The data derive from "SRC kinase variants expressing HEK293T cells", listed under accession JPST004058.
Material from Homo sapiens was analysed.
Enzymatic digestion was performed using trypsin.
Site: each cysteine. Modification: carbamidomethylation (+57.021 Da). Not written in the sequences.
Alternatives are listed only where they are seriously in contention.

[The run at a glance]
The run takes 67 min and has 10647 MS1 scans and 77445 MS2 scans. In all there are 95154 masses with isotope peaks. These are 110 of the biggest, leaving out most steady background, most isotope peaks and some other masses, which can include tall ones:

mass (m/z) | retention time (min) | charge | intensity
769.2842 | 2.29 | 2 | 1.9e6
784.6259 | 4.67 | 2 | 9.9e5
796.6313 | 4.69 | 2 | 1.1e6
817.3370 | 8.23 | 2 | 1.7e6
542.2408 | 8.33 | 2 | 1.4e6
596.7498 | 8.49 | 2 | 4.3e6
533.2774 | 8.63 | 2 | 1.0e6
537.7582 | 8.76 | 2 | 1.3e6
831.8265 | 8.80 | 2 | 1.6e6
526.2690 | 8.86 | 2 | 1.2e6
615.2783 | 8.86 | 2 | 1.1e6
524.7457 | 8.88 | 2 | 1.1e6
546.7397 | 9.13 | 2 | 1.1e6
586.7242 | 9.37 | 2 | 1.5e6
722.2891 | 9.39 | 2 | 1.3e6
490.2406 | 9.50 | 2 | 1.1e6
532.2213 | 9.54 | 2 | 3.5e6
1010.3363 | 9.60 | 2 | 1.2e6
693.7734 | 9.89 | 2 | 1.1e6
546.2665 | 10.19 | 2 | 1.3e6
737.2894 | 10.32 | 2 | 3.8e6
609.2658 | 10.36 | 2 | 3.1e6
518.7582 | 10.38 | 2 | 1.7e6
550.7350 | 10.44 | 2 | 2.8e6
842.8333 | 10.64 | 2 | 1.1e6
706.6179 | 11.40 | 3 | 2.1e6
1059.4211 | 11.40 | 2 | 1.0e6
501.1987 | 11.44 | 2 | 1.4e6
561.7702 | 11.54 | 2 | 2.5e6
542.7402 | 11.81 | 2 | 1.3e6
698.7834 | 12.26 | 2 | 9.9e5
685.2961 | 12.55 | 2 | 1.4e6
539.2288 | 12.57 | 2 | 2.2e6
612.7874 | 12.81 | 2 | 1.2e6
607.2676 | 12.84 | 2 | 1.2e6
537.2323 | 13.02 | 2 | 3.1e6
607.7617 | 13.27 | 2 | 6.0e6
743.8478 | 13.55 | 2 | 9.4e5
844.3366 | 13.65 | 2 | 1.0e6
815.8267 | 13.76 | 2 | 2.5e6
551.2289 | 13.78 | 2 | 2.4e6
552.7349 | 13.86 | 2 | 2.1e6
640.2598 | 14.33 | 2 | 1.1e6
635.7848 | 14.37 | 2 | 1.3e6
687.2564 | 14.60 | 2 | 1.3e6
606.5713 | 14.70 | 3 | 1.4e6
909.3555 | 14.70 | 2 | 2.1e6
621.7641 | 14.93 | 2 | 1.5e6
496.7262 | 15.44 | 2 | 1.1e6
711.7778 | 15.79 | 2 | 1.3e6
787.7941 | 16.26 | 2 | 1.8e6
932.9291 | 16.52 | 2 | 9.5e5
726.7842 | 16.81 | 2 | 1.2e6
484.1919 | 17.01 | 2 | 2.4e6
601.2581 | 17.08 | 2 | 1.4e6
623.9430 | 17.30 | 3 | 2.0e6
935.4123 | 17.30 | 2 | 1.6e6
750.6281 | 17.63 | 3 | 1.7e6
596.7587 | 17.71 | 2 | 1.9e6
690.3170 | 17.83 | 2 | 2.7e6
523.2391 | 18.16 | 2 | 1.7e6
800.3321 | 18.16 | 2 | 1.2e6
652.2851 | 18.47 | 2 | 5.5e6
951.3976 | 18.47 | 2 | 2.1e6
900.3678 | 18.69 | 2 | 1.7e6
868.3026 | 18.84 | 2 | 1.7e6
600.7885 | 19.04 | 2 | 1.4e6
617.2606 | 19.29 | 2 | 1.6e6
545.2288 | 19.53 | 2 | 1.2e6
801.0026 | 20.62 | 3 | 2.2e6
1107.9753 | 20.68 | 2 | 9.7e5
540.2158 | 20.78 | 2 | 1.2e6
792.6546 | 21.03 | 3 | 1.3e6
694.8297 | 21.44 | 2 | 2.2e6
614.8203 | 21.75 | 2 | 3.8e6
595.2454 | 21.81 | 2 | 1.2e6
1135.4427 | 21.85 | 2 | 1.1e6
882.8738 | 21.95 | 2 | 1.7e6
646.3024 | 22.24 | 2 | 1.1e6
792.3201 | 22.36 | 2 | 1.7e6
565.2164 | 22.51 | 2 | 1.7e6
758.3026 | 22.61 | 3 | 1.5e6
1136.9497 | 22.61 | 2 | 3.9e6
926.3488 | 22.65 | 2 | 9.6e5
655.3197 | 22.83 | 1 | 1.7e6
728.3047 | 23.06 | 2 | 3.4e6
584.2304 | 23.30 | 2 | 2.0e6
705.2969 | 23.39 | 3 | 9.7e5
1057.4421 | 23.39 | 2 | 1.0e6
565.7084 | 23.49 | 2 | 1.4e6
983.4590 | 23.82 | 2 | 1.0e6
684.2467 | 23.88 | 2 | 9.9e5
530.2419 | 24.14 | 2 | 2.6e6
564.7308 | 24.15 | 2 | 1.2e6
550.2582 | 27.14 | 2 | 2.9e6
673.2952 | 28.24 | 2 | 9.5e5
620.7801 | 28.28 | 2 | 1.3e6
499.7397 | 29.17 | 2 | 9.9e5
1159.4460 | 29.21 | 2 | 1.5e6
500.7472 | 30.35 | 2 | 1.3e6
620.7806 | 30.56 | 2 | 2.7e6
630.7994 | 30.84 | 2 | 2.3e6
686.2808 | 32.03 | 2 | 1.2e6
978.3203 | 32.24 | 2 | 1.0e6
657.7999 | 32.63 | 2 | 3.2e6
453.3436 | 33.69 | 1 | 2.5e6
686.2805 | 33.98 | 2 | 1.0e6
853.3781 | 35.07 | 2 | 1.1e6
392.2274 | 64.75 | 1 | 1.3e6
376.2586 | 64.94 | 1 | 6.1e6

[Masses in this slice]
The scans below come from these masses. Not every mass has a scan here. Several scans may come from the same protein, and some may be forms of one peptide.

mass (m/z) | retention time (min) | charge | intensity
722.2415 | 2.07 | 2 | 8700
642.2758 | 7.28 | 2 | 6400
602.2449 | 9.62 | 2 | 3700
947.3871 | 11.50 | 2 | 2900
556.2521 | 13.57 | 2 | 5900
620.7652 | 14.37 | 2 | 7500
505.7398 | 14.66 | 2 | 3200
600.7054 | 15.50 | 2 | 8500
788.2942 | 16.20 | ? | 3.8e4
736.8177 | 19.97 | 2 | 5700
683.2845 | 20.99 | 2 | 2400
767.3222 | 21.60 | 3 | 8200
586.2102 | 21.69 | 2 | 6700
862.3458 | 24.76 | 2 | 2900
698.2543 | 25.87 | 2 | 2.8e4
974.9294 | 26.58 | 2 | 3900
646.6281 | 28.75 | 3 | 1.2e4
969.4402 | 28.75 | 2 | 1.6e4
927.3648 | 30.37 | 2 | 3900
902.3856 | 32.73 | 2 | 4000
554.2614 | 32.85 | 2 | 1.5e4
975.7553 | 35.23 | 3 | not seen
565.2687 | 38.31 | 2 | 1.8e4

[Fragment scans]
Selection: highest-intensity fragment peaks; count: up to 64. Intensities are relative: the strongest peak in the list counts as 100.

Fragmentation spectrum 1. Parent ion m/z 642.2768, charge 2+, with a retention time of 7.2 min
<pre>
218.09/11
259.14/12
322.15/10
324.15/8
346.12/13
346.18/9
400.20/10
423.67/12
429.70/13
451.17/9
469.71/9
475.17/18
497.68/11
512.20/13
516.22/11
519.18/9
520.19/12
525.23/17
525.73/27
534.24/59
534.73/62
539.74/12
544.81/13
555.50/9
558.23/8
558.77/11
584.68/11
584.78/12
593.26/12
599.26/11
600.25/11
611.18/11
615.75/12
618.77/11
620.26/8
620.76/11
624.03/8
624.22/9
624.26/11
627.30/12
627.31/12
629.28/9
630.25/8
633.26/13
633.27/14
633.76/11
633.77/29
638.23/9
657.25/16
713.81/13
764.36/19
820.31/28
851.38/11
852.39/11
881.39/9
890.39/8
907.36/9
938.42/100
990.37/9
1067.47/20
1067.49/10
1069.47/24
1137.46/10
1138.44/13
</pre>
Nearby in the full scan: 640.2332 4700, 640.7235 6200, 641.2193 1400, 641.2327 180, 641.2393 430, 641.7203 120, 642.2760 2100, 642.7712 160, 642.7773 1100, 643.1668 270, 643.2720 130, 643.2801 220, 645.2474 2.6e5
What each peak is: 346.12 = b3, 469.71 = y8²⁺, 520.19 = b5, 525.23 = y9-H2O²⁺, 525.73 = y9-NH3²⁺, 534.24 = y9²⁺, 534.73 = y9²⁺ M+1, 627.30 = y5, 633.26 = prec-H2O²⁺, 633.76 = prec-NH3²⁺, 657.25 = b6, 764.36 = y6, 820.31 = b7, 851.38 = y7, 852.39 = y7 M+1, 907.36 = b8, 938.42 = y8, 990.37 = b9-H2O, 1067.47 = y9
Potential peptides: {"SEESSHYSTEK": "very high, 99%"}

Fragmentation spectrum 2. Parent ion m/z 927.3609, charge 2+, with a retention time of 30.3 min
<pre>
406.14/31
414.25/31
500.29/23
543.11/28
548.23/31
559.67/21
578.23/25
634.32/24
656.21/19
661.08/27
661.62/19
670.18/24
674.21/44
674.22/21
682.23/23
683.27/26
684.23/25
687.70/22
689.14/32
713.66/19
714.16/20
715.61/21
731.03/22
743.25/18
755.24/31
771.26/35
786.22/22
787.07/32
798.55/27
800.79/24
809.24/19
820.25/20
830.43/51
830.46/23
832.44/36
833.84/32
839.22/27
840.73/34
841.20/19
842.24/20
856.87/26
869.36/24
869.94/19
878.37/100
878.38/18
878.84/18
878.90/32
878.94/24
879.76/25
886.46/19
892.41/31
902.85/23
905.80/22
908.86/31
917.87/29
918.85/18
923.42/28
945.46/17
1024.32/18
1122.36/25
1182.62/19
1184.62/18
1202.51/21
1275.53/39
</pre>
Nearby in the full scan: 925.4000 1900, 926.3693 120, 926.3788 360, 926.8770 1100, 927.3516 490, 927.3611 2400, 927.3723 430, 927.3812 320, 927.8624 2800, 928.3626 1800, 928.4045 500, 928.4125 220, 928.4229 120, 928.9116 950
What each peak is: 578.23 = y10-NH3²⁺, 682.23 = b5, 683.27 = b12-H3PO4²⁺, 878.37 = prec-H3PO4²⁺, 892.41 = y8, 918.85 = prec-NH3²⁺
Potential peptides: {"RGS[+79.9663]WDS[+79.9663]LPDTSTTDR": "low, 55%", "none of these": "low, 45%"}

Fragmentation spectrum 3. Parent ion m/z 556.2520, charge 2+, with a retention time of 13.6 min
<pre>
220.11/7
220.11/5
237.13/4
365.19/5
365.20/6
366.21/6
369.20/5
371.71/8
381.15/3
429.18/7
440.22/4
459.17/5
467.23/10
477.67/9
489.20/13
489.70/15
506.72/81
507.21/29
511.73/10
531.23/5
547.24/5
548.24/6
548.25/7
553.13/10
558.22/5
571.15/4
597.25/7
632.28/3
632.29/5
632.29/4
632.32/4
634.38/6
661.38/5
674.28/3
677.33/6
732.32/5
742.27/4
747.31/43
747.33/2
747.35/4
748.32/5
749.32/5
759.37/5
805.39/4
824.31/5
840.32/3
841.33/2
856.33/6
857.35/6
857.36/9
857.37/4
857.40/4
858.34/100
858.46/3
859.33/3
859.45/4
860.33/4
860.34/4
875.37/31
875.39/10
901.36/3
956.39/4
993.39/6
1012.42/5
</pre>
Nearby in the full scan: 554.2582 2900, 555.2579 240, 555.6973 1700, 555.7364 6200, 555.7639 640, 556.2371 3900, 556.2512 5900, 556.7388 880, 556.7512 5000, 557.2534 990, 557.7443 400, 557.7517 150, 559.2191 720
What each peak is: 237.13 = b2, 365.20 = b3, 381.15 = internal HQD, 429.18 = y6-H2O²⁺, 506.72 = y7²⁺, 531.23 = y3, 547.24 = prec-H2O²⁺, 632.28 = y4, 747.31 = y5, 824.31 = b6, 857.36 = y6-H2O, 858.34 = y6-NH3, 875.37 = y6, 1012.42 = y7
Potential peptides: {"VHQDTY[+79.9663]IR": "very high, 99%"}

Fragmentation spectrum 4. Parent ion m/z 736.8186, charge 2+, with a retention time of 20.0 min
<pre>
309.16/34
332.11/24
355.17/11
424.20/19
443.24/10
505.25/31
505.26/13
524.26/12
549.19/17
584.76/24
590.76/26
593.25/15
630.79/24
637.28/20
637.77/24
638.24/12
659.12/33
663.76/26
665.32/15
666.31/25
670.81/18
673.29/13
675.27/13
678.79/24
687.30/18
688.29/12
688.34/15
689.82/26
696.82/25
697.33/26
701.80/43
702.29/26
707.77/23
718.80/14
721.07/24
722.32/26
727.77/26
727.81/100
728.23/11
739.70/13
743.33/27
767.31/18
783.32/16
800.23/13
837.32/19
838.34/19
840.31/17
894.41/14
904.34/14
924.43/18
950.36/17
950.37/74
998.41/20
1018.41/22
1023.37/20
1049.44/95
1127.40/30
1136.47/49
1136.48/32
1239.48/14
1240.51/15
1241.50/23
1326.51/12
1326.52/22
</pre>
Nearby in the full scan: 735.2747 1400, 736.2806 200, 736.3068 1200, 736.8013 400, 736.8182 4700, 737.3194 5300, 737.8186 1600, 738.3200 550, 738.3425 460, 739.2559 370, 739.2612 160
What each peak is: 424.20 = b5, 505.25 = b6-H2O, 663.76 = b12²⁺, 727.81 = prec-H2O²⁺, 837.32 = b8, 950.37 = y7, 1049.44 = y8, 1136.47 = y9, 1239.48 = b11, 1326.52 = b12
Potential peptides: {"AGAHSVY[+79.9663]ACELSK": "very high, 99%"}

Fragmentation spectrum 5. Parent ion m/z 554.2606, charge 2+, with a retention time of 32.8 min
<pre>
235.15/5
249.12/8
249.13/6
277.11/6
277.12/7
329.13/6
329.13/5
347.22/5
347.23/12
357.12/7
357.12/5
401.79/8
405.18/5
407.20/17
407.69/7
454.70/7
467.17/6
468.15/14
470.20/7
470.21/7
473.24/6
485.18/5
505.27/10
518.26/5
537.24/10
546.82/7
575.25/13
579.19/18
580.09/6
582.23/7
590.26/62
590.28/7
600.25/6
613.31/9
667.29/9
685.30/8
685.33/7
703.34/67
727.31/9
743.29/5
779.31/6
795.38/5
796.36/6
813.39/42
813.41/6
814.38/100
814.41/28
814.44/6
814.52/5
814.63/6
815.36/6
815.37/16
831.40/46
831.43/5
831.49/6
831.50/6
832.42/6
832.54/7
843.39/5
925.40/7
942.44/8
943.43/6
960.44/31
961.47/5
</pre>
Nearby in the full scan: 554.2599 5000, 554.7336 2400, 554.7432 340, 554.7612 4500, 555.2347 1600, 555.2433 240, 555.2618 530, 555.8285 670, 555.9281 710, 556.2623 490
What each peak is: 249.13 = a2, 277.12 = b2, 329.13 = internal IY[+79.9663]-CO, 347.23 = y3, 357.12 = internal IY[+79.9663], 405.18 = b3, 407.20 = y6-H2O²⁺, 407.69 = y6-NH3²⁺, 470.21 = internal IY[+79.9663]L, 485.18 = internal QIY[+79.9663], 505.27 = prec-H3PO4²⁺, 518.26 = b4, 590.26 = y4, 685.33 = y5-H2O, 703.34 = y5, 743.29 = b5-H2O, 813.39 = y6-H2O, 814.38 = y6-NH3, 831.40 = y6, 942.44 = y7-H2O, 960.44 = y7
Potential peptides: {"FEQIY[+79.9663]LSK": "very high, 99%"}

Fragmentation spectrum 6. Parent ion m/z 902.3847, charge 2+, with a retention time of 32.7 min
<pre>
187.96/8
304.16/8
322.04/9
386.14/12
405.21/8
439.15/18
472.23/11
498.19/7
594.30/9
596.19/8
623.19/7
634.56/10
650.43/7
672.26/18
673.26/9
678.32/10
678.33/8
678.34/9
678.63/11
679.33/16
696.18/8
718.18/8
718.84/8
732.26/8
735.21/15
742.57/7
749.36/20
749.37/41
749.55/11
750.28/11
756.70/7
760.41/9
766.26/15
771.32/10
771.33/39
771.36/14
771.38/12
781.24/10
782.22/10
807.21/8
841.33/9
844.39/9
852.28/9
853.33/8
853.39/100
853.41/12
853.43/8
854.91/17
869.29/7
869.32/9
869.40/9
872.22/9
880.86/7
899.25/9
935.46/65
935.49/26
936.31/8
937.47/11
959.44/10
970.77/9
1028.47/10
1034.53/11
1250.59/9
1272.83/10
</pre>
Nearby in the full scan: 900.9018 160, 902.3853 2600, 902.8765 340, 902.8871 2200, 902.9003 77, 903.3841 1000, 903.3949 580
What each peak is: 304.16 = y2, 405.21 = y3, 623.19 = b7-H2O, 672.26 = b8-H3PO4, 678.32 = y5, 749.36 = y6, 771.33 = b9-H3PO4, 852.28 = b9-NH3, 853.39 = prec-H3PO4²⁺, 869.29 = b9, 935.46 = y8, 1028.47 = b12-H3PO4, 1034.53 = y9
Potential peptides: {"GSSGNAS[+79.9663]EVSVACLTER": "very low, 35%", "GSS[+79.9663]GNASEVSVACLTER": "very low, 35%", "GS[+79.9663]SGNASEVSVACLTER": "very low, 20%"}
The fragments leave the site open.

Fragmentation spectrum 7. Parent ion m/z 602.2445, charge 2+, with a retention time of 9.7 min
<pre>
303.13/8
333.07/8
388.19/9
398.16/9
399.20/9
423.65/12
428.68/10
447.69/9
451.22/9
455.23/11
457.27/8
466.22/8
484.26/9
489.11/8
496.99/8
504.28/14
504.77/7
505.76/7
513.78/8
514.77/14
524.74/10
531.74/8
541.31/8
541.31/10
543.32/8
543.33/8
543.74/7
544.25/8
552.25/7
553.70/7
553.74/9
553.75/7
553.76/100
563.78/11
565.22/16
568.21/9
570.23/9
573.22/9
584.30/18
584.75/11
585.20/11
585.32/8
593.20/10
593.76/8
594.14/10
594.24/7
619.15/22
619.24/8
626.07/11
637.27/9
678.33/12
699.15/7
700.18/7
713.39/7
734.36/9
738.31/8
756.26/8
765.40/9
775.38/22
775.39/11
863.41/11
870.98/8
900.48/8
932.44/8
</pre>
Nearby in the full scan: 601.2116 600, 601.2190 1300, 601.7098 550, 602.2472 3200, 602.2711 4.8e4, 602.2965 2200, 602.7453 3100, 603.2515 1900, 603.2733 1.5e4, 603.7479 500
What each peak is: 388.19 = y7²⁺, 466.22 = y9-H3PO4²⁺, 678.33 = y6, 756.26 = b7, 775.38 = y7
Potential peptides: {"SSSS[+79.9663]PTEATEK": "low, 60%", "SSS[+79.9663]SPTEATEK": "very low, 15%", "SS[+79.9663]SSPTEATEK": "very low, 5%", "none of these": "very low, 20%"}
The fragments leave the site open.

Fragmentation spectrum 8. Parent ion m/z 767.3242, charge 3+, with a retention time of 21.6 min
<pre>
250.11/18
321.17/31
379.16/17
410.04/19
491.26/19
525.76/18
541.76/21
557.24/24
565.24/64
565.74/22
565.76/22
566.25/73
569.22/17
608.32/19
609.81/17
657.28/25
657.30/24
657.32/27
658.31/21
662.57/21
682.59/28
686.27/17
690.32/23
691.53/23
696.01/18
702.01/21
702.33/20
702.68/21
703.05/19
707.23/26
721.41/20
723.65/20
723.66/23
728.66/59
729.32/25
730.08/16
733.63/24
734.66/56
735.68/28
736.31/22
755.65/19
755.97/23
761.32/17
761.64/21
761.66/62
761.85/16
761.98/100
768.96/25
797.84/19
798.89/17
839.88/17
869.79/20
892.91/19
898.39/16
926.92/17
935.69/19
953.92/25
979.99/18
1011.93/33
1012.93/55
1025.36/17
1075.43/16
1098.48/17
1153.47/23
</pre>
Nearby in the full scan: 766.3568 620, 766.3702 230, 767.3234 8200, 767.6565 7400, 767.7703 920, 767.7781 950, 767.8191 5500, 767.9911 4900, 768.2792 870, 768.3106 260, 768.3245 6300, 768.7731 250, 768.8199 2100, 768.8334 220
What each peak is: 250.11 = a2, 321.17 = y3, 379.16 = b3, 565.24 = y10²⁺, 608.32 = y6, 657.28 = y12²⁺, 734.66 = prec-H3PO4³⁺, 761.32 = prec-H2O³⁺, 761.64 = prec-NH3³⁺, 797.84 = b14-H3PO4²⁺, 1011.93 = y18²⁺, 1153.47 = b10-H2O
Potential peptides: {"YNTEGRVS[+79.9663]PSPS[+79.9663]QESLSSSK": "low, 50%", "YNTEGRVS[+79.9663]PS[+79.9663]PSQESLSSSK": "very low, 20%", "YNTEGRVSPS[+79.9663]PS[+79.9663]QESLSSSK": "very low, 10%", "none of these": "very low, 20%"}
The fragments leave the site open.

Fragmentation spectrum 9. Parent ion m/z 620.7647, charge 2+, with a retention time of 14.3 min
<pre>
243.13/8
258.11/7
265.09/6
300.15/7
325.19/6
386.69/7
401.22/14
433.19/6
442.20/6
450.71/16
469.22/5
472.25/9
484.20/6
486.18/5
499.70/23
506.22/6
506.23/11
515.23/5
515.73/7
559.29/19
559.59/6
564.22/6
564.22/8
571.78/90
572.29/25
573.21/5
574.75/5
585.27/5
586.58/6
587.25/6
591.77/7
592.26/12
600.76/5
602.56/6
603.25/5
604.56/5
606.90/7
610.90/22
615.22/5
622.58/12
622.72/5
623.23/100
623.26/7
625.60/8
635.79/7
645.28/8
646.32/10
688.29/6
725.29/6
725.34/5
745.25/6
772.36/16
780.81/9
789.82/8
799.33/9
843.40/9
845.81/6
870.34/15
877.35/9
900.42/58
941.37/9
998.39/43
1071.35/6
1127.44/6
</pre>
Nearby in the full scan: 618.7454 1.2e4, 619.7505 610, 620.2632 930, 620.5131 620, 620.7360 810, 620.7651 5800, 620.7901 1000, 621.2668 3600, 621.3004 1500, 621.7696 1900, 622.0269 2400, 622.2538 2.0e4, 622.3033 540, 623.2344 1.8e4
What each peak is: 243.13 = b2, 300.15 = b3, 386.69 = y8-H3PO4²⁺, 401.22 = y3, 450.71 = y10-H3PO4²⁺, 472.25 = y4, 499.70 = y10²⁺, 515.23 = y11-H3PO4²⁺, 559.29 = y5, 564.22 = y11²⁺, 571.78 = prec-H3PO4²⁺, 646.32 = y6, 772.36 = y8-H3PO4, 843.40 = y9-H3PO4, 870.34 = y8, 900.42 = y10-H3PO4, 941.37 = y9, 998.39 = y10, 1127.44 = y11
Potential peptides: {"LEGAGS[+79.9663]SSAPER": "high, 90%", "LEGAGSS[+79.9663]SAPER": "very low, 5%"}
The fragments leave the site open.

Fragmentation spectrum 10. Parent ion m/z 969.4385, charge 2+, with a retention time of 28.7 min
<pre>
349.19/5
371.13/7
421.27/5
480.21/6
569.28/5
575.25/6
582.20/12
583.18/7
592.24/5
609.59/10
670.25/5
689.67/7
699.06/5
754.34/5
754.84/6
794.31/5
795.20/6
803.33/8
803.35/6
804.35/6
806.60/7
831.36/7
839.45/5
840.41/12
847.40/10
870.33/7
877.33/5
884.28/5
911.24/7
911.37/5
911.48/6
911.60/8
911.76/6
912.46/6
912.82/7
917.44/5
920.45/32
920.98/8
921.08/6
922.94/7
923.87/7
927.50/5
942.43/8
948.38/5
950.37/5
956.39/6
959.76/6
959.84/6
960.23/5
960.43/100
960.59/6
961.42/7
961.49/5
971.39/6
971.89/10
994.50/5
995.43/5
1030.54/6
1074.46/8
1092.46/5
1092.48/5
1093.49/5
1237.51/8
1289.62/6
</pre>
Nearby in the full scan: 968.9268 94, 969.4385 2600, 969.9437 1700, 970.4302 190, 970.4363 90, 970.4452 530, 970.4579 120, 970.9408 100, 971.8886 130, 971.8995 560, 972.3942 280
What each peak is: 349.19 = y3, 575.25 = y5-H2O, 582.20 = b4, 840.41 = y15²⁺, 847.40 = b16-H3PO4²⁺, 917.44 = y9, 920.45 = prec-H3PO4²⁺, 960.43 = prec-H2O²⁺, 994.50 = b9-H3PO4, 1030.54 = y10, 1074.46 = b9-H2O, 1092.48 = b9, 1093.49 = b9 M+1
Potential peptides: {"EERS[+79.9663]PQTLAPVGEDAMK": "high, 85%", "none of these": "very low, 15%"}

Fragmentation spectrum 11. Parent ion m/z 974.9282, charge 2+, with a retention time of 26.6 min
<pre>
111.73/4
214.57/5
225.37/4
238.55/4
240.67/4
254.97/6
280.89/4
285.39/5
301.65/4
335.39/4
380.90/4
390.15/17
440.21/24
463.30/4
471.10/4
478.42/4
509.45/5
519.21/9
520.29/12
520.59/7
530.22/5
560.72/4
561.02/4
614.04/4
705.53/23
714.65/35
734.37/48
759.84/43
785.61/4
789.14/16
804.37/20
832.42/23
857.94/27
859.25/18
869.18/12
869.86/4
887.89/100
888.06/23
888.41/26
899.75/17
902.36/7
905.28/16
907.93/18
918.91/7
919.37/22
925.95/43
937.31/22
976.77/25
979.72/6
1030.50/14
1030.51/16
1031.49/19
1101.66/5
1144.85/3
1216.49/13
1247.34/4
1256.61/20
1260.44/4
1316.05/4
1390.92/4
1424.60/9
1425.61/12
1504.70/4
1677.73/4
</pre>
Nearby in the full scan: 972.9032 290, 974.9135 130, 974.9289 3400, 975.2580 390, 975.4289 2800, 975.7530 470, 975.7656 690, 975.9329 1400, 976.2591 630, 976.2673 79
What each peak is: 440.21 = b5, 887.89 = y16²⁺, 1030.50 = y9, 1216.49 = b12, 1677.73 = y15
Potential peptides: {"SSPPASS[+79.9663]PQPEAPTSSWR": "moderate, 65%", "SSPPAS[+79.9663]SPQPEAPTSSWR": "very low, 25%"}
The fragments leave the site open.

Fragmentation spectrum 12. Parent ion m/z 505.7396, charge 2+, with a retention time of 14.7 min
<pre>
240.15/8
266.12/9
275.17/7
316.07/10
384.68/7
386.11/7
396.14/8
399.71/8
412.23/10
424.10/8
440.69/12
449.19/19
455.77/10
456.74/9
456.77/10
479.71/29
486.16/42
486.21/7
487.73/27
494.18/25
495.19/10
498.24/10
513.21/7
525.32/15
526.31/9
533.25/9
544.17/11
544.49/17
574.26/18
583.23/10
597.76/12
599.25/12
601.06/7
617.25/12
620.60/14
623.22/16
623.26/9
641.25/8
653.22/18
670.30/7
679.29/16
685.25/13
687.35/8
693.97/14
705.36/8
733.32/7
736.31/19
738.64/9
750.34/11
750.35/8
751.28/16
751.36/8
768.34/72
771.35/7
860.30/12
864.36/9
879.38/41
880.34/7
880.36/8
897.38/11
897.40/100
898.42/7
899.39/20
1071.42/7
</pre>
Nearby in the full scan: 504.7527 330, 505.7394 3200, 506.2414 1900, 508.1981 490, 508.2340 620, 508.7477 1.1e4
What each peak is: 275.17 = y2, 384.68 = y5²⁺, 412.23 = y3, 440.69 = y6-NH3²⁺, 449.19 = y6²⁺, 486.16 = b3, 525.32 = y4, 599.25 = b4, 623.22 = internal EY[+79.9663]LH, 736.31 = b5, 768.34 = y5, 864.36 = b6, 879.38 = y6-H2O, 880.36 = y6-NH3, 897.40 = y6
Potential peptides: {"LEY[+79.9663]LHQK": "very high, 99%"}

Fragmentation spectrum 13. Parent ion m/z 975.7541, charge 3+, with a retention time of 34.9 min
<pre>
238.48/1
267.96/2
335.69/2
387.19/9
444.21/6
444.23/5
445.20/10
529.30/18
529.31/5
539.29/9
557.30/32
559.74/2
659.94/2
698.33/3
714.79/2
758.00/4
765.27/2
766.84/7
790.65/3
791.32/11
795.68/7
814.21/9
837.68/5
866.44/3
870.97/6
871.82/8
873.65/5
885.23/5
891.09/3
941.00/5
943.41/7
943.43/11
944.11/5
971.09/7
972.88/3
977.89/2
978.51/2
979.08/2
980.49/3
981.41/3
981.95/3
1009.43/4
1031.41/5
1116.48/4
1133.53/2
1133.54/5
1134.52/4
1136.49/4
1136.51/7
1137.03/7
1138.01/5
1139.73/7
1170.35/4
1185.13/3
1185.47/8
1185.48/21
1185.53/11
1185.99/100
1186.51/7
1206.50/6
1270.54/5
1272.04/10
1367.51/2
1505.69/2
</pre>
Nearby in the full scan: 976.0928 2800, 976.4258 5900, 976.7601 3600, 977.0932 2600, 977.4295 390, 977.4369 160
What each peak is: no assignments
Potential peptides: not identified

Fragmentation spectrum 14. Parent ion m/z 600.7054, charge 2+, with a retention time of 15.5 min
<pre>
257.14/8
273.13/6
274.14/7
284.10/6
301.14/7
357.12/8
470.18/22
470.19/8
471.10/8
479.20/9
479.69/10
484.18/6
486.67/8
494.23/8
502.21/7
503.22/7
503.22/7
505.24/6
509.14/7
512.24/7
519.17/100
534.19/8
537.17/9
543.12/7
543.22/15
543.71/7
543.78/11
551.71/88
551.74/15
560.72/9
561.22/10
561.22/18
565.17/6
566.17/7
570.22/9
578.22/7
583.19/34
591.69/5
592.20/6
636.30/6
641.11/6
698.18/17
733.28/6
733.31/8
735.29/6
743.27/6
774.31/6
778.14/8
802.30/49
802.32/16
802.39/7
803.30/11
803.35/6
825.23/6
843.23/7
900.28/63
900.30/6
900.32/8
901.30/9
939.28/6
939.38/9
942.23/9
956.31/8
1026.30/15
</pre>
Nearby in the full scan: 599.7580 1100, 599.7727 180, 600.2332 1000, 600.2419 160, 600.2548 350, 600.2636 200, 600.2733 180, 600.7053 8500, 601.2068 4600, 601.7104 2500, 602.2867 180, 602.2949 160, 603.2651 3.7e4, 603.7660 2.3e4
What each peak is: 273.13 = a2, 470.18 = y7-H3PO4²⁺, 471.10 = b6²⁺, 503.22 = y3, 519.17 = y7²⁺, 551.71 = prec-H3PO4²⁺, 591.69 = prec-H2O²⁺, 592.20 = prec-NH3²⁺, 698.18 = b5, 733.28 = y5, 802.30 = y6-H3PO4, 843.23 = b6-H3PO4, 900.28 = y6, 956.31 = b7-H3PO4
Potential peptides: {"YHS[+79.9663]DDY[+79.9663]IK": "very high, 99%"}

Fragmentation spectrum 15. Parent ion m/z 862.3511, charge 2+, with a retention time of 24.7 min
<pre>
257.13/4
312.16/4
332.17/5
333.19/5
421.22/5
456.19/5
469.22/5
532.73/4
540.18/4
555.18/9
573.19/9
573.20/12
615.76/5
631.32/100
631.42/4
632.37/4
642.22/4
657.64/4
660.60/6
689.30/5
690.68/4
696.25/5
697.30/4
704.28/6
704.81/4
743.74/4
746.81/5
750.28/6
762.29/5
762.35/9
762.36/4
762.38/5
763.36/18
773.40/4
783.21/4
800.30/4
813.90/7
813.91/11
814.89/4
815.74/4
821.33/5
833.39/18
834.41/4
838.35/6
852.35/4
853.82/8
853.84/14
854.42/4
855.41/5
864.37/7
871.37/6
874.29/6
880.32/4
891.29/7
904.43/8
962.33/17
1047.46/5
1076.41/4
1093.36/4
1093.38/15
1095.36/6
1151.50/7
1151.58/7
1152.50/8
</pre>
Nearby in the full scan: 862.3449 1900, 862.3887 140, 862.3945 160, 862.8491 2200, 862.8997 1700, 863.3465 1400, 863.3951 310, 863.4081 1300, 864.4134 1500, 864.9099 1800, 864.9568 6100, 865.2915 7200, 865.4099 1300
What each peak is: 312.16 = b3-H2O, 333.19 = y3, 532.73 = y10²⁺, 555.18 = b4-H2O, 573.19 = b4, 631.32 = y6, 642.22 = b5-H2O, 762.36 = y7, 833.39 = y8, 853.82 = prec-NH3²⁺, 891.29 = b7, 904.43 = y9, 962.33 = b8, 1093.36 = b9, 1151.50 = y11, 1152.50 = y11 M+1
Potential peptides: {"DTLY[+79.9663]SCAAMPNSASR": "very high, 98%"}

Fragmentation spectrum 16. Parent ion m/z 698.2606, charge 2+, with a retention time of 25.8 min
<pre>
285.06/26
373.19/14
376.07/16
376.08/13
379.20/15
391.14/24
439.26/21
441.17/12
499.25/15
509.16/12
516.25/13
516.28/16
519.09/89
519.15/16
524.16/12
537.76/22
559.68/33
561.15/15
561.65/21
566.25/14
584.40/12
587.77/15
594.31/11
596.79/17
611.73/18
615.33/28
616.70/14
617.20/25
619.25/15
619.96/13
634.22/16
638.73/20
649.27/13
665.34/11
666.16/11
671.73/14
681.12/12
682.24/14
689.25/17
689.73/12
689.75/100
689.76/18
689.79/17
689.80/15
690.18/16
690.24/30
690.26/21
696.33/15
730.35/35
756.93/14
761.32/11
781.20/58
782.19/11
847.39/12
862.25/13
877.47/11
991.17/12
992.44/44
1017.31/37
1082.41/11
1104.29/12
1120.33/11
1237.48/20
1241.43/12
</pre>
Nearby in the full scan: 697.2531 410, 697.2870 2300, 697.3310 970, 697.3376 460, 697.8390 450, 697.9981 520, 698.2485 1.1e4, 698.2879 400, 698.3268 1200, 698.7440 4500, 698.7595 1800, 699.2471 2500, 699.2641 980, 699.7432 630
What each peak is: 376.07 = a2, 379.20 = y3, 509.16 = b7²⁺, 519.09 = b3, 559.68 = b8²⁺, 615.33 = y5, 649.27 = prec-H3PO4²⁺, 666.16 = b4, 689.25 = prec-H2O²⁺, 689.75 = prec-NH3²⁺, 730.35 = y6, 781.20 = b5, 862.25 = b6-H2O, 992.44 = y8, 1017.31 = b7
Potential peptides: {"CY[+79.9663]DFDVHTMK": "very high, 99%"}

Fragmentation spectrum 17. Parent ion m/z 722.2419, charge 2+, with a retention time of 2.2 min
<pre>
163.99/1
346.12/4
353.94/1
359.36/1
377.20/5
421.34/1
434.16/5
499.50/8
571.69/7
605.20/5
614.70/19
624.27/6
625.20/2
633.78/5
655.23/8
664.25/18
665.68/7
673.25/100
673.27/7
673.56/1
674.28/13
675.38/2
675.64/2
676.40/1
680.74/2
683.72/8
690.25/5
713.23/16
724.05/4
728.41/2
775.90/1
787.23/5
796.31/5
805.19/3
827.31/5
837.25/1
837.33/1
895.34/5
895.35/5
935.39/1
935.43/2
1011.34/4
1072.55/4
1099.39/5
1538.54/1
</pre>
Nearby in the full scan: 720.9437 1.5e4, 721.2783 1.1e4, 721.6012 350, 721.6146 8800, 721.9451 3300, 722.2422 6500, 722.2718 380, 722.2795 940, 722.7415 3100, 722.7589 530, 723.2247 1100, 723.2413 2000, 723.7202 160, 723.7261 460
What each peak is: 346.12 = b3, 377.20 = y3, 605.20 = y9-H2O²⁺, 673.25 = prec-H3PO4²⁺, 713.23 = prec-H2O²⁺, 787.23 = y5, 1011.34 = y7
Potential peptides: {"SEESSHY[+79.9663]S[+79.9663]TEK": "moderate, 75%", "SEESSHY[+79.9663]ST[+79.9663]EK": "very low, 5%", "none of these": "very low, 20%"}
The fragments leave the site open.

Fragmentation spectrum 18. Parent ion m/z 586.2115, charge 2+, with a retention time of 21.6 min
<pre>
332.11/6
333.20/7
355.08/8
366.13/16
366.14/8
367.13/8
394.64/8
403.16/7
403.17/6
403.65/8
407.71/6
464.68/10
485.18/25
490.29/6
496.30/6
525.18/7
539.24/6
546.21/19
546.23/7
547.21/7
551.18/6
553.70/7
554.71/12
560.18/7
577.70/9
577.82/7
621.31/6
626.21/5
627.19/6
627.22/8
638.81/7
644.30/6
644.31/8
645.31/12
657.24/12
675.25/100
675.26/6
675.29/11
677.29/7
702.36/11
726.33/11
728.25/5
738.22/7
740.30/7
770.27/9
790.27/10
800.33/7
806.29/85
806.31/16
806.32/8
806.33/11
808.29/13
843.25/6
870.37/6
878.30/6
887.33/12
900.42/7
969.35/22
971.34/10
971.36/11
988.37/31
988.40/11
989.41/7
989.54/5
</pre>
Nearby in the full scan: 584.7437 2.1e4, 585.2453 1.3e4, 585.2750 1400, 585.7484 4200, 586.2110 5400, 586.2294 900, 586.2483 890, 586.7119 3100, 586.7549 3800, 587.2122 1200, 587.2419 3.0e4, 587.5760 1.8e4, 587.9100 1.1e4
What each peak is: 366.13 = b3, 394.64 = y6-H2O²⁺, 403.65 = y6²⁺, 485.18 = y7²⁺, 546.21 = y4, 626.21 = b5, 657.24 = y5-H2O, 675.25 = y5, 806.29 = y6, 969.35 = y7
Potential peptides: {"SDYMEY[+79.9663]AGR": "very high, 99%"}

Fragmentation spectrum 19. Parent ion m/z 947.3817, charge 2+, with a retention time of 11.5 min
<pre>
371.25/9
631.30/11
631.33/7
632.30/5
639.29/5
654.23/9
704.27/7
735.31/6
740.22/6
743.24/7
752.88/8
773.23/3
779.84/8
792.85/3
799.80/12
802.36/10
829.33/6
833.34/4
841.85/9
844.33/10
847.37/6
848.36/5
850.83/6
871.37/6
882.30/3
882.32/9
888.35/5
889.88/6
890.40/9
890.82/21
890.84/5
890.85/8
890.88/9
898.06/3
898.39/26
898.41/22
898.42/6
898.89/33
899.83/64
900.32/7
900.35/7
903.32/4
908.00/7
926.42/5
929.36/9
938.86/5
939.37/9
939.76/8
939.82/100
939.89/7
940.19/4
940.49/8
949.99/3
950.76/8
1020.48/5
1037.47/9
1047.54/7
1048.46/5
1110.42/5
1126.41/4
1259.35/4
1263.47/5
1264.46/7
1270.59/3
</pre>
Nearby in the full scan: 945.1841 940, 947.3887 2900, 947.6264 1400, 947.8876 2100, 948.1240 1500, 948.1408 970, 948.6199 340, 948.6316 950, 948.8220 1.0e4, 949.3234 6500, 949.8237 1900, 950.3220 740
What each peak is: 631.30 = y6, 740.22 = b6, 898.39 = prec-H3PO4²⁺, 898.89 = prec-H3PO4²⁺ M+1, 926.42 = y9, 938.86 = prec-NH3²⁺, 939.37 = prec-NH3²⁺ M+1, 1037.47 = y10-H2O, 1126.41 = b10, 1263.47 = b11
Potential peptides: {"S[+79.9663]NSQENVEASHPSQDGK": "low, 60%", "SNSQENVEAS[+79.9663]HPSQDGK": "very low, 20%", "SNS[+79.9663]QENVEASHPSQDGK": "very low, 10%"}
The fragments leave the site open.

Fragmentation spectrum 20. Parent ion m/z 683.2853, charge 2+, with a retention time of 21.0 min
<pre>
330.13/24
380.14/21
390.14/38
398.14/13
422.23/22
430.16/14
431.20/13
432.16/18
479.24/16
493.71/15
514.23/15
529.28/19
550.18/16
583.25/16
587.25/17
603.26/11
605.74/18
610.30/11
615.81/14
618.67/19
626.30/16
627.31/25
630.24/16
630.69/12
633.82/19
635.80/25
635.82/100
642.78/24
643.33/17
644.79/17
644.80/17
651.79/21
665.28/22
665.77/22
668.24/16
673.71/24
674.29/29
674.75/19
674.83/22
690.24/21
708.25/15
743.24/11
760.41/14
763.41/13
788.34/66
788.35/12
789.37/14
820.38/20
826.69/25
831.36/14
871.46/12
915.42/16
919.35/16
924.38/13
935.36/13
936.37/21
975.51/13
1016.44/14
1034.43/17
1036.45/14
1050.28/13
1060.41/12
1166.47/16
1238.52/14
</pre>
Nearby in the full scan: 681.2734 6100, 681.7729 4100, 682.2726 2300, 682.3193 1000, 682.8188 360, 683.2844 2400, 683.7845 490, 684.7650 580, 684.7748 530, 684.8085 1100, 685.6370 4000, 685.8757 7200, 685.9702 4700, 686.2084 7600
What each peak is: 390.14 = y2, 431.20 = b4, 514.23 = b5-CH4SO, 583.25 = y9²⁺, 603.26 = y4, 674.29 = prec-H2O²⁺, 788.34 = y6, 935.36 = y7, 1034.43 = y8
Potential peptides: {"EAMVM[+15.9949]ANNVY[+79.9663]K": "very high, 99%"}

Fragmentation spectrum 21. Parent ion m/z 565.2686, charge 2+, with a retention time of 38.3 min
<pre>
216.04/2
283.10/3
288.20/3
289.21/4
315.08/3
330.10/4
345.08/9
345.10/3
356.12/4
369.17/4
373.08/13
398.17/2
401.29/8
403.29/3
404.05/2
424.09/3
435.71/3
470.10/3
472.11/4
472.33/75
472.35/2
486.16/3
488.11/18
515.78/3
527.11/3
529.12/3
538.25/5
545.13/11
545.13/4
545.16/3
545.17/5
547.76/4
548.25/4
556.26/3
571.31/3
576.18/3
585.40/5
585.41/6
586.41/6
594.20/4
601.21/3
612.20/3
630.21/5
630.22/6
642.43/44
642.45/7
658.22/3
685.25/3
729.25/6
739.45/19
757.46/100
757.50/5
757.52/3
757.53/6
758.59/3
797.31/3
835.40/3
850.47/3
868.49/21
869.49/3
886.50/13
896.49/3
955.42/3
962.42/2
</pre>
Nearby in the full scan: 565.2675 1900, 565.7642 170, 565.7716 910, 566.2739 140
What each peak is: 216.04 = a1, 345.08 = a2, 373.08 = b2, 401.29 = y3, 470.10 = b3-H2O, 472.33 = y4, 488.11 = b3, 527.11 = b4-H2O, 545.13 = b4, 556.26 = prec-H2O²⁺, 585.40 = y5, 630.22 = a5, 642.43 = y6, 658.22 = b5, 729.25 = b6, 739.45 = y7-H2O, 757.46 = y7, 868.49 = y8-H2O, 869.49 = y8-NH3, 886.50 = y8, 955.42 = b8
Potential peptides: {"Y[+79.9663]EDGIALLR": "very high, 99%"}

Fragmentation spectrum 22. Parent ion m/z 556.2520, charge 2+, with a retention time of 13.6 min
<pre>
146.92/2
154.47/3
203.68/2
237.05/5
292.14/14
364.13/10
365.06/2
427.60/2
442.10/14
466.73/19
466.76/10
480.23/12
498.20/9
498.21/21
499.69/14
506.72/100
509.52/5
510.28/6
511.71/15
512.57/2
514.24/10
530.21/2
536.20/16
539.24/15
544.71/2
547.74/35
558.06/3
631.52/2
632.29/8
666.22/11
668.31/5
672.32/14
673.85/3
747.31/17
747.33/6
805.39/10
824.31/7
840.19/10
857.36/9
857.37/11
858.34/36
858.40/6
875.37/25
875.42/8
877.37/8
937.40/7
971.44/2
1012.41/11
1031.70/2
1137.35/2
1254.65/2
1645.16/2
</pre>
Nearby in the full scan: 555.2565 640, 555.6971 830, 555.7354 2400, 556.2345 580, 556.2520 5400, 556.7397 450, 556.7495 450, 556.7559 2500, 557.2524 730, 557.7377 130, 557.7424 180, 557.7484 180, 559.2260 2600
Same precursor as scan 3 and at about the same time. Recurring here: scan 3's b6, y4, y5, y6, y7 and y7²⁺.
What each peak is: 480.23 = b4, 498.20 = y7-NH3²⁺, 506.72 = y7²⁺, 547.74 = prec-NH3²⁺, 632.29 = y4, 747.31 = y5, 824.31 = b6, 857.36 = y6-H2O, 858.34 = y6-NH3, 875.37 = y6, 937.40 = b7, 1012.41 = y7
Potential peptides: {"VHQDTY[+79.9663]IR": "very high, 99%"}

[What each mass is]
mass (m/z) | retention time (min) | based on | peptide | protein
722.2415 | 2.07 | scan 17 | SEESSHY[+79.9663]S[+79.9663]TEK (uncertain) | ADAR, if the peptide is right
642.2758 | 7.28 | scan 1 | SEESSHYSTEK | ADAR
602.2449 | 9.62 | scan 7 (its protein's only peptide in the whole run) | SSSS[+79.9663]PTEATEK (site uncertain) | MRC2 (rests on one peptide)
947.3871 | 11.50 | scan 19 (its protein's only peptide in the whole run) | S[+79.9663]NSQENVEASHPSQDGK (site uncertain) | APBA1 (rests on one peptide)
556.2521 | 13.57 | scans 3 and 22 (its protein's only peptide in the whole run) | VHQDTY[+79.9663]IR | ELMO2 (rests on one peptide)
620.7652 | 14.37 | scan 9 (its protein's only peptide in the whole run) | LEGAGS[+79.9663]SSAPER (site uncertain) | SCAND1 (rests on one peptide)
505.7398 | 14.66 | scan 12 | LEY[+79.9663]LHQK | SNAPC4
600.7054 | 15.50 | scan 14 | YHS[+79.9663]DDY[+79.9663]IK | HDAC1
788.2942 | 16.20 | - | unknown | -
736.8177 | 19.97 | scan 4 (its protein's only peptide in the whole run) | AGAHSVY[+79.9663]ACELSK | PRMT9 (rests on one peptide)
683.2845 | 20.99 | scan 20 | EAMVM[+15.9949]ANNVY[+79.9663]K | ANAPC7
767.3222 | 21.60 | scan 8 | YNTEGRVS[+79.9663]PSPS[+79.9663]QESLSSSK (only a guess) | WDR44, if the peptide is right
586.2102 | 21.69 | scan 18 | SDYMEY[+79.9663]AGR | ALG13
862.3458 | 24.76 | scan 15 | DTLY[+79.9663]SCAAMPNSASR | DOCK11
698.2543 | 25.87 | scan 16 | CY[+79.9663]DFDVHTMK | CDC16
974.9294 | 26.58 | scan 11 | SSPPASS[+79.9663]PQPEAPTSSWR (site uncertain) | GRK6
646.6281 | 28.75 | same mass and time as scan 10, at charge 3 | EERS[+79.9663]PQTLAPVGEDAMK | SYMPK
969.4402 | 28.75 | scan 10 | EERS[+79.9663]PQTLAPVGEDAMK | SYMPK
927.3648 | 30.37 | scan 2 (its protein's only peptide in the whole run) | RGS[+79.9663]WDS[+79.9663]LPDTSTTDR (uncertain) | LURAP1, if the peptide is right (rests on one peptide)
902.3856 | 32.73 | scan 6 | GSSGNAS[+79.9663]EVSVACLTER (site uncertain) | SPECC1L
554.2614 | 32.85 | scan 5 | FEQIY[+79.9663]LSK | POLR2B
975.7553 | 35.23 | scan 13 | unknown | -
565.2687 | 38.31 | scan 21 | Y[+79.9663]EDGIALLR | ANAPC7

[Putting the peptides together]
- Scans 20 and 21: 2 peptides of Anaphase-promoting complex subunit 7 (ANAPC7, Q9UJX3). These scans cover residues 391-401 and 458-466 of its 565 residues.